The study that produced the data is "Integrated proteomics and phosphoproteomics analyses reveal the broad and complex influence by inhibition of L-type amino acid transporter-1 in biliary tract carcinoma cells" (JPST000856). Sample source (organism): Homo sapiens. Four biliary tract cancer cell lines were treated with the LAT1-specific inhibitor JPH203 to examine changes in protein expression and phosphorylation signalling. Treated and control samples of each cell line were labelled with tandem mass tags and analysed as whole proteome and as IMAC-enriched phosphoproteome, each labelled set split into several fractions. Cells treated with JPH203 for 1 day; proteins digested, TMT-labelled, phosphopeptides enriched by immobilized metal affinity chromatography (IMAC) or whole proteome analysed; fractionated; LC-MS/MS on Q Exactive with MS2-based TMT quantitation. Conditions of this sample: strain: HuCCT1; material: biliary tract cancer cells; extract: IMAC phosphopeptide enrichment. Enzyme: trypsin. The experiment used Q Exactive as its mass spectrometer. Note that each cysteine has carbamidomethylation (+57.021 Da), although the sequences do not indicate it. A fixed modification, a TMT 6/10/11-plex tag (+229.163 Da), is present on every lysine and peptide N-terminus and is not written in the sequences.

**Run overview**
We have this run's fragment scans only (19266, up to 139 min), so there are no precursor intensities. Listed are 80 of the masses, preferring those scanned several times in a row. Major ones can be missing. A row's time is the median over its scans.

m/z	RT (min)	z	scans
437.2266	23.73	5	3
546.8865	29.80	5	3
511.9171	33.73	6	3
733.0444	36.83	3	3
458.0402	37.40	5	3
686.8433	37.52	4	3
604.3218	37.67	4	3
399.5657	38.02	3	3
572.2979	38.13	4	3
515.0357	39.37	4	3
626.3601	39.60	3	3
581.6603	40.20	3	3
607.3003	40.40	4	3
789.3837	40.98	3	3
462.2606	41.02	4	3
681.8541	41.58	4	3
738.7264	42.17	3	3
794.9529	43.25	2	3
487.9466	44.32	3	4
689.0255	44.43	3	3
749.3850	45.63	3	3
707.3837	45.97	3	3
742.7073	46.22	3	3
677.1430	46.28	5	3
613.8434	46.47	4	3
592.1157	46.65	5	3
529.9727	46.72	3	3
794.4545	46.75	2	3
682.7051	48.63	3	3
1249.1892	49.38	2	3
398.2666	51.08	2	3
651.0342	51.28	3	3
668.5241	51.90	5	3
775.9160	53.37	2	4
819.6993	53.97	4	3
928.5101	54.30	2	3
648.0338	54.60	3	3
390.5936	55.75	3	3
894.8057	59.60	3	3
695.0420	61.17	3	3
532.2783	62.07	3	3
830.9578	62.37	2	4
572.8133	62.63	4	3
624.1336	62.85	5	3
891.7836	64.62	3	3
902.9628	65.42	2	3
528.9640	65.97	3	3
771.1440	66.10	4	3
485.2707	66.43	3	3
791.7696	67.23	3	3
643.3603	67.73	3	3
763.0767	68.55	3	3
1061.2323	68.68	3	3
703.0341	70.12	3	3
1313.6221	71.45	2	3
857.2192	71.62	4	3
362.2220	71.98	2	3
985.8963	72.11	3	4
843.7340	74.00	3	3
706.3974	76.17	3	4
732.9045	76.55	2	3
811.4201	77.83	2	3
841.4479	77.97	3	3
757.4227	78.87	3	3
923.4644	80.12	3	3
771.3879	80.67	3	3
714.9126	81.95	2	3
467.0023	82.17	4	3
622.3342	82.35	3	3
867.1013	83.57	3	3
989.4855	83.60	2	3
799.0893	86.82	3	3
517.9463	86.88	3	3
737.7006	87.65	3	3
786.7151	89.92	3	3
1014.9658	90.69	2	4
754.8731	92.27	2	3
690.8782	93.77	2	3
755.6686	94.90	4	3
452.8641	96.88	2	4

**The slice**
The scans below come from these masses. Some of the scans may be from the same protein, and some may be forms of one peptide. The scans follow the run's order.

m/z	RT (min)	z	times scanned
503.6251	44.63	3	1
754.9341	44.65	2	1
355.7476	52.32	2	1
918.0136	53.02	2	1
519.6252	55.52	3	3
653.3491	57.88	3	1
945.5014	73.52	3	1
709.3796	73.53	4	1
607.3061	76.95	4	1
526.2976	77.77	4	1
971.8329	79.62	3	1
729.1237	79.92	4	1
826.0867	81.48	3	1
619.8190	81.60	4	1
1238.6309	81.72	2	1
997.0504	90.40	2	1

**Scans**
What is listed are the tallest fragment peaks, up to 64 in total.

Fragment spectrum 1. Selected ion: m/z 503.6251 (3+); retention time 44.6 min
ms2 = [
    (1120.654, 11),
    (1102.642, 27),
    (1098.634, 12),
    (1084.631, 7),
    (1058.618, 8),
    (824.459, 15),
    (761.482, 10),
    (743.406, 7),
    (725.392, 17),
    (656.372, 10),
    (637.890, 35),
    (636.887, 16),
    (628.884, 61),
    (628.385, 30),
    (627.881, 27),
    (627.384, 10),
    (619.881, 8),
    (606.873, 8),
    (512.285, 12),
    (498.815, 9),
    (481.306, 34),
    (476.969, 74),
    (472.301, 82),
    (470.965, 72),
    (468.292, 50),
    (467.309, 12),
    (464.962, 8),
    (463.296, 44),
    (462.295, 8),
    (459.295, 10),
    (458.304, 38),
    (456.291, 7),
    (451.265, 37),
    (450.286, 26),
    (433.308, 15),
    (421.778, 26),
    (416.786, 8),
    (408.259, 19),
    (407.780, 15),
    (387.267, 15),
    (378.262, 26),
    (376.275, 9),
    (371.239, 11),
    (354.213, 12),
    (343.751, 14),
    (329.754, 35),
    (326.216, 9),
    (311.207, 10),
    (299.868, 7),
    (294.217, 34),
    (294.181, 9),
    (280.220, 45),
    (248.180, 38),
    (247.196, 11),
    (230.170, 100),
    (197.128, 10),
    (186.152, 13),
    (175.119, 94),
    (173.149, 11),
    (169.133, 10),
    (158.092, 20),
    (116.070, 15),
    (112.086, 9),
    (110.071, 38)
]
Peptide candidates:
#1 KVS[+79.9663]STPPVR (85%)
#2 KVSS[+79.9663]TPPVR (10%)
Protein: Pecanex-like protein 3 (PCNX3, Q9H6A9)
Annotation (top candidate): imm(R-NH3) at 112.086; y1-NH3 at 158.092; y1 at 175.119; intact tag at 230.170; int PPV at 294.181; b1^2+ at 294.217; b2^2+ at 343.751; y3-NH3 at 354.213; y3 at 371.239; b3-H3PO4^2+ at 378.262; b4-H3PO4^2+ at 421.778; y4-NH3 at 451.265; y4 at 468.292; precursor-H3PO4^3+ at 470.965; b5-H3PO4^2+ at 472.301; b5-H2O^2+ at 512.285; y6 at 656.372; y7-H3PO4 at 725.392; y8-H3PO4 at 824.459

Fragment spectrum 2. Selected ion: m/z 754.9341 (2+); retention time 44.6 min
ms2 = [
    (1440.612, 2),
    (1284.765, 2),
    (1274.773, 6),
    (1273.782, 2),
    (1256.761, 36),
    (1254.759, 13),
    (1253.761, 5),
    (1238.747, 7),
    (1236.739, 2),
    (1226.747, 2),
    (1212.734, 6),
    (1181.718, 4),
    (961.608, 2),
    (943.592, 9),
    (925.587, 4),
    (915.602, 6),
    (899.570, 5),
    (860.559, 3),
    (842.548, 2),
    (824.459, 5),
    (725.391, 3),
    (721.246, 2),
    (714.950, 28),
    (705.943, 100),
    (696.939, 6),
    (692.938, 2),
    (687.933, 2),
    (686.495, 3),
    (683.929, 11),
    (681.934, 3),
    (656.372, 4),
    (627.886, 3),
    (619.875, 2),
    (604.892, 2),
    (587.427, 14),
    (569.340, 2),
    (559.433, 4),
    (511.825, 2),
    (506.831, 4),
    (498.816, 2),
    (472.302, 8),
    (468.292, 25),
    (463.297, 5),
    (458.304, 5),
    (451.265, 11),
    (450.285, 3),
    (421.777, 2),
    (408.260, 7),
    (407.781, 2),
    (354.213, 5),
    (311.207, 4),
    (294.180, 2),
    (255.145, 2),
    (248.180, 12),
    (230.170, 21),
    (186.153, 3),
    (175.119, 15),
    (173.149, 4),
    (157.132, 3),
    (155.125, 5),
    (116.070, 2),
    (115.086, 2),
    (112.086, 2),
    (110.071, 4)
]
Same neutral mass as scan 1, in a different charge state and at about the same time. The peaks in common include that scan's y1, y4 and y6.
Peptide candidates:
#1 KVS[+79.9663]STPPVR (95%)
Protein: Pecanex-like protein 3 (PCNX3, Q9H6A9)
Annotation: imm(R-NH3) at 112.086; y1 at 175.119; intact tag at 230.170; int PPV at 294.180; y3-NH3 at 354.213; b4-H3PO4^2+ at 421.777; y4-H2O at 450.285; y4-NH3 at 451.265; y4 at 468.292; b5-H3PO4^2+ at 472.302; a1 at 559.433; y5 at 569.340; b1 at 587.427; y6 at 656.372; b2 at 686.495; precursor-H3PO4^2+ at 705.943; y7-H3PO4 at 725.391; y8-H3PO4 at 824.459; b4-H3PO4 at 842.548; b5-H3PO4 at 943.592

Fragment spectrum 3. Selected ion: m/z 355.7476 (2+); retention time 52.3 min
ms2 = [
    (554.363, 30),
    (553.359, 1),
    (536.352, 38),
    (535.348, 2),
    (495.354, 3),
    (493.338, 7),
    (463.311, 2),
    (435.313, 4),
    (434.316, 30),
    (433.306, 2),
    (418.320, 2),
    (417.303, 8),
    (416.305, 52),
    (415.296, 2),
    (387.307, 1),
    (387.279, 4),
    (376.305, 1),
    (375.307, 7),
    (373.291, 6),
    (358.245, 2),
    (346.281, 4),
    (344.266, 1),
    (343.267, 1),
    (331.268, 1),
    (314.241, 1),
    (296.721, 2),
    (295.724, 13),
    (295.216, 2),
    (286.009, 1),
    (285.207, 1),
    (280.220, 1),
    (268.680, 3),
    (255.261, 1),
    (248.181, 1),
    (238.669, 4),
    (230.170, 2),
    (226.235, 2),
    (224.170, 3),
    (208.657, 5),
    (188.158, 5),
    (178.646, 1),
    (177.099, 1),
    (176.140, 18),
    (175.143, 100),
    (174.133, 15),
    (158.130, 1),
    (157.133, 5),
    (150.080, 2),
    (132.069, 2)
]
Peptide candidates: not identified

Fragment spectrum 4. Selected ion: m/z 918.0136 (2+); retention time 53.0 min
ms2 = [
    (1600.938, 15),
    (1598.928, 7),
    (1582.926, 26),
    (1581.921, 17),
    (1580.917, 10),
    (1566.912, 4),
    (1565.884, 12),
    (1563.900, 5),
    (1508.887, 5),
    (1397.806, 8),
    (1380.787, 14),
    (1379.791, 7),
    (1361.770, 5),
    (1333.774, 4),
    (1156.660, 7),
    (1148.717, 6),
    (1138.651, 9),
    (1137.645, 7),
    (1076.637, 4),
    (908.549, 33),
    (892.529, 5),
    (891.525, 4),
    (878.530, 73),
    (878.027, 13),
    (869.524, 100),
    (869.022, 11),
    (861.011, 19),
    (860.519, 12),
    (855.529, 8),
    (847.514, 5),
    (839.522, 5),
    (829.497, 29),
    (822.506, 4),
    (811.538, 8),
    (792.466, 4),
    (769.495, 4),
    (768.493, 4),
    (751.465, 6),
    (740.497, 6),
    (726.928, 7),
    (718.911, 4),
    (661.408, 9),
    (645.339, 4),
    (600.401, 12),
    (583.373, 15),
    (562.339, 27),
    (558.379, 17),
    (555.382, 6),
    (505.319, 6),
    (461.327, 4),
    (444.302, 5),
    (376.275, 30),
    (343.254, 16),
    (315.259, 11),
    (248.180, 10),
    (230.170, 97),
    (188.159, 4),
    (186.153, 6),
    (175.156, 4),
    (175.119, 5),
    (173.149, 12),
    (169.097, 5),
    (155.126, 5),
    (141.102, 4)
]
Peptide candidates:
#1 LTRPAAS[+79.9663]PAVGEK (99%)
Protein: CLK4-associating serine/arginine rich protein (CLASRP, Q8N2M8)
Annotation: intact tag at 230.170; a1 at 315.259; b1 at 343.254; y1 at 376.275; b2 at 444.302; y2 at 505.319; y3 at 562.339; b3-NH3 at 583.373; b3 at 600.401; y4 at 661.408; a5 at 740.497; b5-NH3 at 751.465; b5 at 768.493; a6 at 811.538; b6-NH3 at 822.506; y6 at 829.497; b6 at 839.522; precursor-H3PO4^2+ at 869.022; b7-H3PO4 at 908.549; b9-H3PO4 at 1076.637; y10-H3PO4 at 1137.645; y10-H3PO4 13C at 1138.651; b12-H3PO4 at 1361.770

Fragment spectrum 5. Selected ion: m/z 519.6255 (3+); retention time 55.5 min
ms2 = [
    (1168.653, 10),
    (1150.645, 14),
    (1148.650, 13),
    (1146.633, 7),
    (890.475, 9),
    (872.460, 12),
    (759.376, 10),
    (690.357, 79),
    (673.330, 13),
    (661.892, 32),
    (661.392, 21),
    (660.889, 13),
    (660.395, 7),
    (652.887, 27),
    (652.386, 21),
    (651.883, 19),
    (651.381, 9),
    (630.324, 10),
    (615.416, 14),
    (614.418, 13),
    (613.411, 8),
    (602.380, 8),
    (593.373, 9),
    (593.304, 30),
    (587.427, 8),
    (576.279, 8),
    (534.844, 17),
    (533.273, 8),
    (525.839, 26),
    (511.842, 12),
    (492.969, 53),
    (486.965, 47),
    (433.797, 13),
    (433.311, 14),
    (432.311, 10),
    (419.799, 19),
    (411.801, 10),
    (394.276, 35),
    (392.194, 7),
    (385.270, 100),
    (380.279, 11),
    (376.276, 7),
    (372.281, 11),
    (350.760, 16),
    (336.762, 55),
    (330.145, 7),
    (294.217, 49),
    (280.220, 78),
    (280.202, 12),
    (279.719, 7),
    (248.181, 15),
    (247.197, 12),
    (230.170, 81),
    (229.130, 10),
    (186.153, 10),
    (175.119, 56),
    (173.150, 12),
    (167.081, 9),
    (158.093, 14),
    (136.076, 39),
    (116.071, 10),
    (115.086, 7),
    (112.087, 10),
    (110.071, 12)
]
Peptide candidates:
#1 KIS[+79.9663]PPSYAR (99%)
Protein: CLK4-associating serine/arginine rich protein (CLASRP, Q8N2M8)
Annotation: imm(R-NH3) at 112.087; imm(Y) at 136.076; y1-NH3 at 158.093; y1 at 175.119; y2-NH3 at 229.130; intact tag at 230.170; b1^2+ at 294.217; b2^2+ at 350.760; b3-H3PO4^2+ at 385.270; y3-NH3 at 392.194; b4-H3PO4^2+ at 433.797; precursor-H3PO4^3+ at 486.965; b6-H3PO4^2+ at 525.839; y5-NH3 at 576.279; b1 at 587.427; y5 at 593.304; y6-NH3 at 673.330; y6 at 690.357; y7-H3PO4 at 759.376; y8-H3PO4 at 872.460; b6 at 1148.650

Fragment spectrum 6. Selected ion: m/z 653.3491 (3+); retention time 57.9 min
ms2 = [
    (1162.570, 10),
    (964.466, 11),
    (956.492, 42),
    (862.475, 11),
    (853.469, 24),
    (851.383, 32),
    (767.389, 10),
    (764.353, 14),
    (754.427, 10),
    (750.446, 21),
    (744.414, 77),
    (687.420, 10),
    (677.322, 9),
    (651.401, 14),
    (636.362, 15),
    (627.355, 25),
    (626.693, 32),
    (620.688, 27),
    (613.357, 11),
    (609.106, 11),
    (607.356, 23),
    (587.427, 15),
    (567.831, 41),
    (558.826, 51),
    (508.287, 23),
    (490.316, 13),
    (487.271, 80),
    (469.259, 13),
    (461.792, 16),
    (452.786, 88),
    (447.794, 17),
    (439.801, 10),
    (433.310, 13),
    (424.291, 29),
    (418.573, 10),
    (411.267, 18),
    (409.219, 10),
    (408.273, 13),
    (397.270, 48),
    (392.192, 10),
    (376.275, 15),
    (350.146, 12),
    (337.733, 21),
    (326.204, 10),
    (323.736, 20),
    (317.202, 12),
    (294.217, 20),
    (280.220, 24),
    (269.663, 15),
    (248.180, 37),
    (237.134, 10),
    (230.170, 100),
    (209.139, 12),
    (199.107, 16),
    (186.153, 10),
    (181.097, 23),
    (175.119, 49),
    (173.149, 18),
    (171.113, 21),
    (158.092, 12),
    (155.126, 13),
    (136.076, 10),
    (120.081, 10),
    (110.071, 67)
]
Peptide candidates:
#1 KSFT[+79.9663]PDHVVYAR (99%)
Protein: Caveolae-associated protein 1 (CAVIN1, Q6NZI2)
Annotation: imm(H) at 110.071; imm(F) at 120.081; imm(Y) at 136.076; y1-NH3 at 158.092; y1 at 175.119; intact tag at 230.170; b1^2+ at 294.217; b2^2+ at 337.733; int PDH at 350.146; y3-NH3 at 392.192; y3 at 409.219; b3^2+ at 411.267; b4-H3PO4^2+ at 452.786; y4 at 508.287; b6-H3PO4^2+ at 558.826; b1 at 587.427; y5 at 607.356; precursor-H3PO4^3+ at 620.688; b7-H3PO4^2+ at 627.355; y6 at 744.414; y8 at 956.492

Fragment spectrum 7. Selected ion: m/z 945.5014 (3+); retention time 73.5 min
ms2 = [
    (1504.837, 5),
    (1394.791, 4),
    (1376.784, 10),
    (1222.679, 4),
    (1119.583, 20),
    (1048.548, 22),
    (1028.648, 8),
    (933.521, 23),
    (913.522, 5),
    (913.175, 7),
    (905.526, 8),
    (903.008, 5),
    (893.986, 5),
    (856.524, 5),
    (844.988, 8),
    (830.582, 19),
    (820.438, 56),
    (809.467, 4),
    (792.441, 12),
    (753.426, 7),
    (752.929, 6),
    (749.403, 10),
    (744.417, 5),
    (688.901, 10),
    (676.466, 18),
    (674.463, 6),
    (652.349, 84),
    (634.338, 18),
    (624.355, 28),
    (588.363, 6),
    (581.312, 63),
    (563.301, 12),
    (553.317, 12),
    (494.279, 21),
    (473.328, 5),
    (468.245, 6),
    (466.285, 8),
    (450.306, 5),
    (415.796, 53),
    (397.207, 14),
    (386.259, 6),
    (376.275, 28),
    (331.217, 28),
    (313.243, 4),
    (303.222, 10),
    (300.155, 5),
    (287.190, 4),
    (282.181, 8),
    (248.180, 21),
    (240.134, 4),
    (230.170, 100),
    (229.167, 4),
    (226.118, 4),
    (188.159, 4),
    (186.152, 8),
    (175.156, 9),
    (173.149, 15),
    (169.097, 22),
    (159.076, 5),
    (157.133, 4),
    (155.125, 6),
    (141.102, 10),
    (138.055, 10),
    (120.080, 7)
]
Peptide candidates:
#1 TYSAPAIN[+0.9840]AIQGGSFES[+79.9663]PKK (90%)
Protein: Oxysterol-binding protein-related protein 3 (OSBPL3, Q9H4L5)
Annotation: imm(F) at 120.080; int AP-CO at 141.102; int SA at 159.076; int AP at 169.097; intact tag at 230.170; int APA at 240.134; int PAI at 282.181; int AIN[+0.9840] at 300.155; a1 at 303.222; b1 at 331.217; y1 at 376.275; int PAIN[+0.9840] at 397.207; y3^2+ at 415.796; y4-H3PO4^2+ at 450.306; a2 at 466.285; int PAIN[+0.9840]A at 468.245; b2 at 494.279; a3 at 553.317; b3-H2O at 563.301; b3 at 581.312; y6-H3PO4^2+ at 588.363; a4 at 624.355; b4-H2O at 634.338; b4 at 652.349; y9-H3PO4^2+ at 688.901; b5 at 749.403; y10-H3PO4^2+ at 752.929; y10-H3PO4^2+ 13C at 753.426; a6 at 792.441; y11-H3PO4^2+ at 809.467; b6 at 820.438; y3 at 830.582; y12-H3PO4^2+ at 844.988; a7 at 905.526; b7 at 933.521; y5-H3PO4 at 1028.648; b8 at 1048.548; b9 at 1119.583; y9-H3PO4 at 1376.784; y10-H3PO4 at 1504.837

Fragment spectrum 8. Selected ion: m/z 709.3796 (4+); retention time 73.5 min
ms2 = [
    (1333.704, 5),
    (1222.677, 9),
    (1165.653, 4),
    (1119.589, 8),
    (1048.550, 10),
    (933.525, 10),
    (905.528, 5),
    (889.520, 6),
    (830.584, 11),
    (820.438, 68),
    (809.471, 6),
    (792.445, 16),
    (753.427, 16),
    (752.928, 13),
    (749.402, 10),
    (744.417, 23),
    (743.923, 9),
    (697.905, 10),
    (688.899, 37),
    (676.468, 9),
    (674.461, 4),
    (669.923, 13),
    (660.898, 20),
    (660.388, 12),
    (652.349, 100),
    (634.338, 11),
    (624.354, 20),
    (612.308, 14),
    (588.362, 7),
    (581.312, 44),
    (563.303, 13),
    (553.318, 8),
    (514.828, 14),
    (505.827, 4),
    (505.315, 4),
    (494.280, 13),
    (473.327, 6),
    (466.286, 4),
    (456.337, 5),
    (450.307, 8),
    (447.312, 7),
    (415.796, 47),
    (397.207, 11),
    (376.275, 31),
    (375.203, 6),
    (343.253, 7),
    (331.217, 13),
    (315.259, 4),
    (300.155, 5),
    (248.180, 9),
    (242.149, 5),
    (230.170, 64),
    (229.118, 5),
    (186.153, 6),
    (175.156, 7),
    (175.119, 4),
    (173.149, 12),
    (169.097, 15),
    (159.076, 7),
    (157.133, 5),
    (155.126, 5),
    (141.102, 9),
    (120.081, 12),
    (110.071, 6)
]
Peptide candidates:
#1 TYSAPAINAIQGGSFES[+79.9663]PKK selected as M+1 (98%)
Protein: Oxysterol-binding protein-related protein 3 (OSBPL3, Q9H4L5)
Annotation: imm(F) at 120.081; int AP-CO at 141.102; int SA at 159.076; int AP at 169.097; intact tag at 230.170; int IQ at 242.149; b1 at 331.217; y1 at 376.275; y3^2+ at 415.796; y4-H3PO4^2+ at 450.307; a2 at 466.286; b2 at 494.280; y5-H3PO4^2+ at 514.828; a3 at 553.318; b3-H2O at 563.303; b3 at 581.312; y6-H3PO4^2+ at 588.362; a4 at 624.354; y13^3+ at 634.338; b4 at 652.349; y8-H3PO4^2+ at 660.388; y9-H3PO4^2+ at 688.899; b5 at 749.402; y10-H3PO4^2+ at 752.928; y10-H3PO4^2+ 13C at 753.427; a6 at 792.445; y11-H3PO4^2+ at 809.471; b6 at 820.438; y3 at 830.584; a7 at 905.528; b7 at 933.525

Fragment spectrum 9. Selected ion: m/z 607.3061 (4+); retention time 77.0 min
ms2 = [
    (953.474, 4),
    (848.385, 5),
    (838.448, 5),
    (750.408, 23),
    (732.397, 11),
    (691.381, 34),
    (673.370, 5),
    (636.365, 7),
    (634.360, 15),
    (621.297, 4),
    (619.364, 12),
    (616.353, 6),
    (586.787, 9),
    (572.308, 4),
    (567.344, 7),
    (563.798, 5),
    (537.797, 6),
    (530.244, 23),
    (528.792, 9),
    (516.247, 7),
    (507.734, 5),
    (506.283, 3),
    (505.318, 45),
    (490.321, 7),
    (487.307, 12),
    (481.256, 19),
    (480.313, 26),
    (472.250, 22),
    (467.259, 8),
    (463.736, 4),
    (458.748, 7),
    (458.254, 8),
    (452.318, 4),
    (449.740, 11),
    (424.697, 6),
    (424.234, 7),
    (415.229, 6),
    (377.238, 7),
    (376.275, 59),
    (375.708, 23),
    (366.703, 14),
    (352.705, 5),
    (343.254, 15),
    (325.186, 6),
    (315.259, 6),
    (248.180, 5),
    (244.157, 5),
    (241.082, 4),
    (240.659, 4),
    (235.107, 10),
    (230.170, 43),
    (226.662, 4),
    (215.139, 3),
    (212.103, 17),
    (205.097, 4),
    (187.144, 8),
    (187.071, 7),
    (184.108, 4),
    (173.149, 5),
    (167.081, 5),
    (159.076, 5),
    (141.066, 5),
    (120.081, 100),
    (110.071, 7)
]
Peptide candidates:
#1 LHSS[+79.9663]NPNLSTLDFGEEK (90%)
#2 LHS[+79.9663]SNPNLSTLDFGEEK (10%)
Protein: Oxysterol-binding protein-related protein 3 (OSBPL3, Q9H4L5)
Annotation (top candidate): imm(H) at 110.071; imm(F) at 120.081; int GE-CO at 159.076; int NP-CO at 184.108; int GE at 187.071; int TL-CO at 187.144; int FG at 205.097; int NP at 212.103; int TL at 215.139; intact tag at 230.170; b2^2+ at 240.659; y2-H2O^2+ at 244.157; a1 at 315.259; int PNL at 325.186; b1 at 343.254; b5-H3PO4^2+ at 375.708; y1 at 376.275; b6-H3PO4^2+ at 424.234; b5^2+ at 424.697; a2 at 452.318; b2 at 480.313; b7-H3PO4^2+ at 481.256; y2-H2O at 487.307; y2 at 505.318; b7^2+ at 530.244; b8-H3PO4^2+ at 537.797; b3 at 567.344; b8^2+ at 586.787; y3-H2O at 616.353; b9-H2O^2+ at 621.297; y3 at 634.360; b4-H3PO4 at 636.365; y4-H2O at 673.370; y4 at 691.381; b5-H3PO4 at 750.408; y5 at 838.448; b5 at 848.385; y6 at 953.474

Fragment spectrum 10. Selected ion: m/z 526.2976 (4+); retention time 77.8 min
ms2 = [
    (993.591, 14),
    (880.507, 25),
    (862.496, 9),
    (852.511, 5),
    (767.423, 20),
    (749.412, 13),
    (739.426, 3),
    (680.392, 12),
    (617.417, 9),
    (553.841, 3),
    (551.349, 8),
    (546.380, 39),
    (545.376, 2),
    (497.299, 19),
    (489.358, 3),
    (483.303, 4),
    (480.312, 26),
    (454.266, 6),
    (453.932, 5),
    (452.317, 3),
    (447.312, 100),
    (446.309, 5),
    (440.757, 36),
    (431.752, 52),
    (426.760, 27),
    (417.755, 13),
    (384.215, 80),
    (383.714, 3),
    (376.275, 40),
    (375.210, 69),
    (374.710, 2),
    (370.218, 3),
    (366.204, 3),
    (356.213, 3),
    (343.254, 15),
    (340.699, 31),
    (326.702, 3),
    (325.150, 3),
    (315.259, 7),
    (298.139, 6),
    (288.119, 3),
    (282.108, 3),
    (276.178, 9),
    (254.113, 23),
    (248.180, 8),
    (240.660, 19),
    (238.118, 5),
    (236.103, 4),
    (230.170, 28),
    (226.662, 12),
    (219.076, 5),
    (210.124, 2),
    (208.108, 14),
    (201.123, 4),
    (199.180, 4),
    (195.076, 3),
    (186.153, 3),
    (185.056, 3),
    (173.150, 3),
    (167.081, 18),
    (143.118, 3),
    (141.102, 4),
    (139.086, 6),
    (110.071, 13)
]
Peptide candidates:
#1 IHAESLLLDS[+79.9663]PAVAK (99%)
Protein: Oxysterol-binding protein-related protein 3 (OSBPL3, Q9H4L5)
Annotation: imm(H) at 110.071; int SL at 201.123; intact tag at 230.170; b2^2+ at 240.660; b3^2+ at 276.178; int AES at 288.119; a1 at 315.259; b4^2+ at 340.699; b1 at 343.254; b5-H2O^2+ at 375.210; y1 at 376.275; b5^2+ at 384.215; b6-H2O^2+ at 431.752; b6^2+ at 440.757; y2 at 447.312; a2 at 452.317; b2 at 480.312; b7^2+ at 497.299; y3 at 546.380; b3 at 551.349; b8^2+ at 553.841; y4 at 617.417; b4 at 680.392; a5 at 739.426; b5-H2O at 749.412; b5 at 767.423; a6 at 852.511; b6-H2O at 862.496; b6 at 880.507; b7 at 993.591

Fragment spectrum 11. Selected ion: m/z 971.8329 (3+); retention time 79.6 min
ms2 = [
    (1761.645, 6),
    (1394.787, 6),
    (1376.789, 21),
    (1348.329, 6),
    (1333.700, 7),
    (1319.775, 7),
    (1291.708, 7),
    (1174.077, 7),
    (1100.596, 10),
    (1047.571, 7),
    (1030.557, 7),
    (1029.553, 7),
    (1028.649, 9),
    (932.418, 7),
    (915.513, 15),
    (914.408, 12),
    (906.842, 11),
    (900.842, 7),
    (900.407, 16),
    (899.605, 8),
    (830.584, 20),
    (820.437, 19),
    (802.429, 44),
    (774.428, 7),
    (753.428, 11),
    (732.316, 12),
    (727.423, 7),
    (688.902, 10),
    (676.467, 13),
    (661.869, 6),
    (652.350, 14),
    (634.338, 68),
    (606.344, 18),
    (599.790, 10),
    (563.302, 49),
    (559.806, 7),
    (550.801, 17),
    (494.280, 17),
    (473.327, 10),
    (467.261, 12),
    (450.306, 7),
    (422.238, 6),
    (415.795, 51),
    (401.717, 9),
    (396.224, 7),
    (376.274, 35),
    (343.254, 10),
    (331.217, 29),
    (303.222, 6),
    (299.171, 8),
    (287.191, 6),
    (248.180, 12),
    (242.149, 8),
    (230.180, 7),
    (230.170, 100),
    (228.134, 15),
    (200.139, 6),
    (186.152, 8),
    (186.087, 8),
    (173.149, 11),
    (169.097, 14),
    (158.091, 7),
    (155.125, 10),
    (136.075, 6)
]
Against scan 7, the neutral mass is about 78.99 Da heavier. The peaks in common include scan 7's b1, b2, y1, y3 and y3^2+.
Peptide candidates:
#1 TYS[+79.9663]APAINAIQGGSFES[+79.9663]PKK (99%)
Protein: Oxysterol-binding protein-related protein 3 (OSBPL3, Q9H4L5)
Annotation: imm(Y) at 136.075; int NA-CO at 158.091; int AP at 169.097; int NA at 186.087; int IN-CO at 200.139; int IN at 228.134; intact tag at 230.170; int IQ at 242.149; int AIN at 299.171; a1 at 303.222; b1 at 331.217; y1 at 376.274; int PAIN at 396.224; y3^2+ at 415.795; y4-H3PO4^2+ at 450.306; int PAINA at 467.261; b2 at 494.280; b3-H3PO4 at 563.302; b4-H3PO4 at 634.338; y9-H3PO4^2+ at 688.902; b4 at 732.316; b6-H3PO4 at 802.429; y3 at 830.584; y4-H3PO4 at 899.605; b6 at 900.407; b7-H3PO4 at 915.513; y5-H3PO4 at 1028.649; b8-H3PO4 at 1029.553; b8-H3PO4 13C at 1030.557; b9-H3PO4 at 1100.596; y8-H3PO4 at 1319.775; y9-H3PO4 at 1376.789

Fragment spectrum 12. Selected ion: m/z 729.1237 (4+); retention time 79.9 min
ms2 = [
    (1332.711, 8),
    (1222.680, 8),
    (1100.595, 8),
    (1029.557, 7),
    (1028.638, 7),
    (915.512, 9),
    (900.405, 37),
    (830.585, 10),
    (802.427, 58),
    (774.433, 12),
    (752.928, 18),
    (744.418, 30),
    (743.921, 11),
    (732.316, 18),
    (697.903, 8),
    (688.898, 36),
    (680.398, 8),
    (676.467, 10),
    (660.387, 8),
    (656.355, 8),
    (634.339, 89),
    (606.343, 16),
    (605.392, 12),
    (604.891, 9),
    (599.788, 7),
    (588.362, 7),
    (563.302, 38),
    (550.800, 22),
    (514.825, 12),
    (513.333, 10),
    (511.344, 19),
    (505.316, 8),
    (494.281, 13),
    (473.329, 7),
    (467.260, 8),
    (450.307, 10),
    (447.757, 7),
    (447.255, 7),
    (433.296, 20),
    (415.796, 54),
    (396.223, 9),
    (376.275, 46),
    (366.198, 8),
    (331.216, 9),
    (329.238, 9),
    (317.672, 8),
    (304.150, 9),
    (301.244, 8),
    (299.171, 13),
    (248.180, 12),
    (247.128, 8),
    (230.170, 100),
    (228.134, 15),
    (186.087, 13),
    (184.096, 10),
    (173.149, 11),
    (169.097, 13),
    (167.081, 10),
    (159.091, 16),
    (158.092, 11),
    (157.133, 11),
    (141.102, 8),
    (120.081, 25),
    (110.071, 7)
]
The same neutral mass as scan 11, at another charge and at about the same time. The peaks in common include scan 11's b1, b2, b4, b6, y1, y3 and y3^2+.
Peptide candidates:
#1 TYS[+79.9663]APAINAIQGGSFES[+79.9663]PKK (99%)
Protein: Oxysterol-binding protein-related protein 3 (OSBPL3, Q9H4L5)
Annotation: imm(F) at 120.081; int AP-CO at 141.102; int NA-CO at 158.092; int AP at 169.097; int NA at 186.087; int IN at 228.134; intact tag at 230.170; int AIN at 299.171; b1 at 331.216; y1 at 376.275; int PAIN at 396.223; y3^2+ at 415.796; y4-H3PO4^2+ at 450.307; int PAINA at 467.260; b2 at 494.281; y5-H3PO4^2+ at 514.825; b3-H3PO4 at 563.302; y6-H3PO4^2+ at 588.362; y13^3+ at 634.339; y8-H3PO4^2+ at 660.387; y9-H3PO4^2+ at 688.898; b4 at 732.316; y10-H3PO4^2+ at 752.928; b6-H3PO4 at 802.427; y3 at 830.585; b6 at 900.405; b7-H3PO4 at 915.512; b8-H3PO4 at 1029.557; b9-H3PO4 at 1100.595

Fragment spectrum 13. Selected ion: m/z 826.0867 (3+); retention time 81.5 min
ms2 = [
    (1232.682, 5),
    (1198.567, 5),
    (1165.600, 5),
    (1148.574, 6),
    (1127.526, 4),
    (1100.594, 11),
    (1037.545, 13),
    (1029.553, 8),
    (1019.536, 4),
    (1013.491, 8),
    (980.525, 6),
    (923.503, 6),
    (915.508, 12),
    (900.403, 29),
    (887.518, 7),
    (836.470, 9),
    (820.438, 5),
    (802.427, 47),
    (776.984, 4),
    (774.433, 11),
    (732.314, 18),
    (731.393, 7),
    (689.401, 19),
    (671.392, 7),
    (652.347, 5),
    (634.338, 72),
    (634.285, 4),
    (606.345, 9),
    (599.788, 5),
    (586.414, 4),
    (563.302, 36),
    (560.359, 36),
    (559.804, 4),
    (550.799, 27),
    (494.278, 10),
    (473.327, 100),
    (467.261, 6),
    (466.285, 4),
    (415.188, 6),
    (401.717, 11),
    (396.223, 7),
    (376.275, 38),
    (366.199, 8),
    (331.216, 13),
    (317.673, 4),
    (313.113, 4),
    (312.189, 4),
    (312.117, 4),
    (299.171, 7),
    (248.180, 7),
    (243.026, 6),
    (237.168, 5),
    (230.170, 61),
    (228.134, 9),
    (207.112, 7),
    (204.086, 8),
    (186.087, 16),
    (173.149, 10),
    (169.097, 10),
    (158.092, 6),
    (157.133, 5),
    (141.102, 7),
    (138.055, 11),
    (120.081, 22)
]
Compared with scan 12, this peptide measures about 437.23 Da lighter. Recurring here: that scan's b1, b2, b4, b6 and y1.
Peptide candidates:
#1 TYS[+79.9663]APAINAIQGGSFESPK (99%)
Protein: Oxysterol-binding protein-related protein 3 (OSBPL3, Q9H4L5)
Annotation: imm(F) at 120.081; int AP-CO at 141.102; int NA-CO at 158.092; int AP at 169.097; int NA at 186.087; int IN at 228.134; intact tag at 230.170; y2^2+ at 237.168; int AIN at 299.171; b1 at 331.216; y1 at 376.275; int PAIN at 396.223; a2 at 466.285; int PAINA at 467.261; y2 at 473.327; b2 at 494.278; y3 at 560.359; b3-H3PO4 at 563.302; b4-H3PO4 at 634.338; y4-H2O at 671.392; y4 at 689.401; b5-H3PO4 at 731.393; b4 at 732.314; b6-H3PO4 at 802.427; y5 at 836.470; b6 at 900.403; b7-H3PO4 at 915.508; y6 at 923.503; y7 at 980.525; b7 at 1013.491; y8-H2O at 1019.536; b8-H3PO4 at 1029.553; y8 at 1037.545; b9-H3PO4 at 1100.594; b8 at 1127.526; y9-NH3 at 1148.574; y9 at 1165.600; b9 at 1198.567

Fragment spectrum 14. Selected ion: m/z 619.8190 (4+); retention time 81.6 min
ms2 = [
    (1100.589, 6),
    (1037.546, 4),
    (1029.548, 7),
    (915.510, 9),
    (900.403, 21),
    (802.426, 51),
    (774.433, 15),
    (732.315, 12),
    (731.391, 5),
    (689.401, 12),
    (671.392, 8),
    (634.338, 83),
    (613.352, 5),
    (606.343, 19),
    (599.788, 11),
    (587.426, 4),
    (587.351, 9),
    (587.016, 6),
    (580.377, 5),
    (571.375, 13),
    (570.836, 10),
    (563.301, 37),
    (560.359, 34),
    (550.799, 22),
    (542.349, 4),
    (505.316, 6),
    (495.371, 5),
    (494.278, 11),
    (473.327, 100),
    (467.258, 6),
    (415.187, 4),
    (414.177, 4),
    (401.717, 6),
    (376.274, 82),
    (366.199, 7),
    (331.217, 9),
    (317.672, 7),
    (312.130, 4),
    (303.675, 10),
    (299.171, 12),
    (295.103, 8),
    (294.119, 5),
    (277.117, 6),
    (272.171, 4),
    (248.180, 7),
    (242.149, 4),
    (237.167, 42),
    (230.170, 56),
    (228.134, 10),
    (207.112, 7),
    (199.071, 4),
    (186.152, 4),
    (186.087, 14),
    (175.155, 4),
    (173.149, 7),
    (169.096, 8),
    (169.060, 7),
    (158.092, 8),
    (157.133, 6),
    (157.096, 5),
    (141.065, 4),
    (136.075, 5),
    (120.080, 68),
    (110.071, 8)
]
Same neutral mass as scan 13, in a different charge state and at about the same time. The peaks in common include that scan's b4, b6, y1, y2, y2^2+, y3, y4 and y8.
Peptide candidates:
#1 TYS[+79.9663]APAINAIQGGSFESPK (99%)
Protein: Oxysterol-binding protein-related protein 3 (OSBPL3, Q9H4L5)
Annotation: imm(F) at 120.080; imm(Y) at 136.075; int NA-CO at 158.092; int AP at 169.096; int NA at 186.087; int IN at 228.134; intact tag at 230.170; y2^2+ at 237.167; int IQ at 242.149; y3-NH3^2+ at 272.171; int FE at 277.117; int AIN at 299.171; b1 at 331.217; y1 at 376.274; int PAINA at 467.258; y2 at 473.327; b2 at 494.278; y3-H2O at 542.349; y3 at 560.359; b3-H3PO4 at 563.301; b4-H3PO4 at 634.338; y4-H2O at 671.392; y4 at 689.401; b5-H3PO4 at 731.391; b4 at 732.315; b6-H3PO4 at 802.426; b6 at 900.403; b7-H3PO4 at 915.510; b8-H3PO4 at 1029.548; y8 at 1037.546; b9-H3PO4 at 1100.589

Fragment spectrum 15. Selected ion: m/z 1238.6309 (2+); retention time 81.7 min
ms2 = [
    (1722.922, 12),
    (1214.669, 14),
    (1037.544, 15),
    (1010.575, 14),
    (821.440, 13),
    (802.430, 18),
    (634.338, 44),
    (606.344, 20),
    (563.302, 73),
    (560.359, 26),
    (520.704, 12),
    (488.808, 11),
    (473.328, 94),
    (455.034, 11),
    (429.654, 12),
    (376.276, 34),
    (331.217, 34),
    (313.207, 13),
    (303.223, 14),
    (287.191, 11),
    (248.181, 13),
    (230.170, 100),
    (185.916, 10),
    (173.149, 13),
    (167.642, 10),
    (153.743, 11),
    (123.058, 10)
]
Same neutral mass as scan 14, at another charge and at about the same time. Shared peaks include that scan's b1, y1, y2, y3 and y8.
Peptide candidates:
#1 TYS[+79.9663]APAINAIQGGSFESPK (85%)
#2 T[+79.9663]YSAPAINAIQGGSFESPK (5%)
Protein: Oxysterol-binding protein-related protein 3 (OSBPL3, Q9H4L5)
Annotation (top candidate): intact tag at 230.170; a1 at 303.223; b1 at 331.217; y1 at 376.276; y2 at 473.328; y3 at 560.359; b3-H3PO4 at 563.302; b4-H3PO4 at 634.338; b6-H3PO4 at 802.430; y8 at 1037.544

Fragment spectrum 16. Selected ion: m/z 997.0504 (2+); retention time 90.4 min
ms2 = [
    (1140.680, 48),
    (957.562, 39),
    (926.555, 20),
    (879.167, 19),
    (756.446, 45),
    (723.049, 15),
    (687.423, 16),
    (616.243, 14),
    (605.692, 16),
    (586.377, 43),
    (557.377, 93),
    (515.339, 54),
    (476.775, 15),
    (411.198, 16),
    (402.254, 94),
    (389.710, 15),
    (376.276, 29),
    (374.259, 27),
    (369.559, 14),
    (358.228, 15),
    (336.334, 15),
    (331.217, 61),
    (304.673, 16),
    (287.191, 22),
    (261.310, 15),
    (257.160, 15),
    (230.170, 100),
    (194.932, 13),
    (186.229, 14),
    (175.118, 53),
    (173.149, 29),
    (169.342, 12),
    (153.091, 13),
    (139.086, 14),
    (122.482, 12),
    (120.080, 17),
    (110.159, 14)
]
Peptide candidates:
#1 TALATS[+79.9663]PITVGDLGIVR (95%)
Protein: Probable splicing factor YJU2B (YJU2B, P13994)
Annotation: y1 at 175.118; intact tag at 230.170; y2-NH3 at 257.160; b1 at 331.217; a2 at 374.259; b2 at 402.254; b3 at 515.339; y5 at 557.377; b4 at 586.377; b5 at 687.423; b6-H3PO4 at 756.446

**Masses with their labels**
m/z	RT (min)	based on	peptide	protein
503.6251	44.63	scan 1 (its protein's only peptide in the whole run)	KVS[+79.9663]STPPVR (site uncertain)	PCNX3 (rests on one peptide)
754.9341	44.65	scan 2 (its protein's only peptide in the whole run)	KVS[+79.9663]STPPVR	PCNX3 (rests on one peptide)
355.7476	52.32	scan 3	no label	-
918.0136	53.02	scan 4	LTRPAAS[+79.9663]PAVGEK	CLASRP
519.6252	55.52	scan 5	KIS[+79.9663]PPSYAR	CLASRP
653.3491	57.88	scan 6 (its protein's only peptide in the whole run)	KSFT[+79.9663]PDHVVYAR	CAVIN1 (rests on one peptide)
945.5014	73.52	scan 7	TYSAPAIN[+0.9840]AIQGGSFES[+79.9663]PKK	OSBPL3
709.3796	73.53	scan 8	TYSAPAINAIQGGSFES[+79.9663]PKK selected as M+1	OSBPL3
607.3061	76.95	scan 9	LHSS[+79.9663]NPNLSTLDFGEEK (site uncertain)	OSBPL3
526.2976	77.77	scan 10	IHAESLLLDS[+79.9663]PAVAK	OSBPL3
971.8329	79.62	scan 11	TYS[+79.9663]APAINAIQGGSFES[+79.9663]PKK	OSBPL3
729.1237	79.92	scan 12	TYS[+79.9663]APAINAIQGGSFES[+79.9663]PKK	OSBPL3
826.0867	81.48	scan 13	TYS[+79.9663]APAINAIQGGSFESPK	OSBPL3
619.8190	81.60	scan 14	TYS[+79.9663]APAINAIQGGSFESPK	OSBPL3
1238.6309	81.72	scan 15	TYS[+79.9663]APAINAIQGGSFESPK (site uncertain)	OSBPL3
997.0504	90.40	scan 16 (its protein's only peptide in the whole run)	TALATS[+79.9663]PITVGDLGIVR	YJU2B (rests on one peptide)

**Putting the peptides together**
- Scans 4 and 5: 2 peptides of CLK4-associating serine/arginine rich protein (CLASRP, Q8N2M8). These scans cover residues 283-291 and 541-553 of its 674 residues.
- Scans 7, 8, 9, 10, 11, 12, 13, 14 and 15: 4 peptides of Oxysterol-binding protein-related protein 3 (OSBPL3, Q9H4L5). These scans cover residues 249-268, 301-317 and 401-415 of its 887 residues.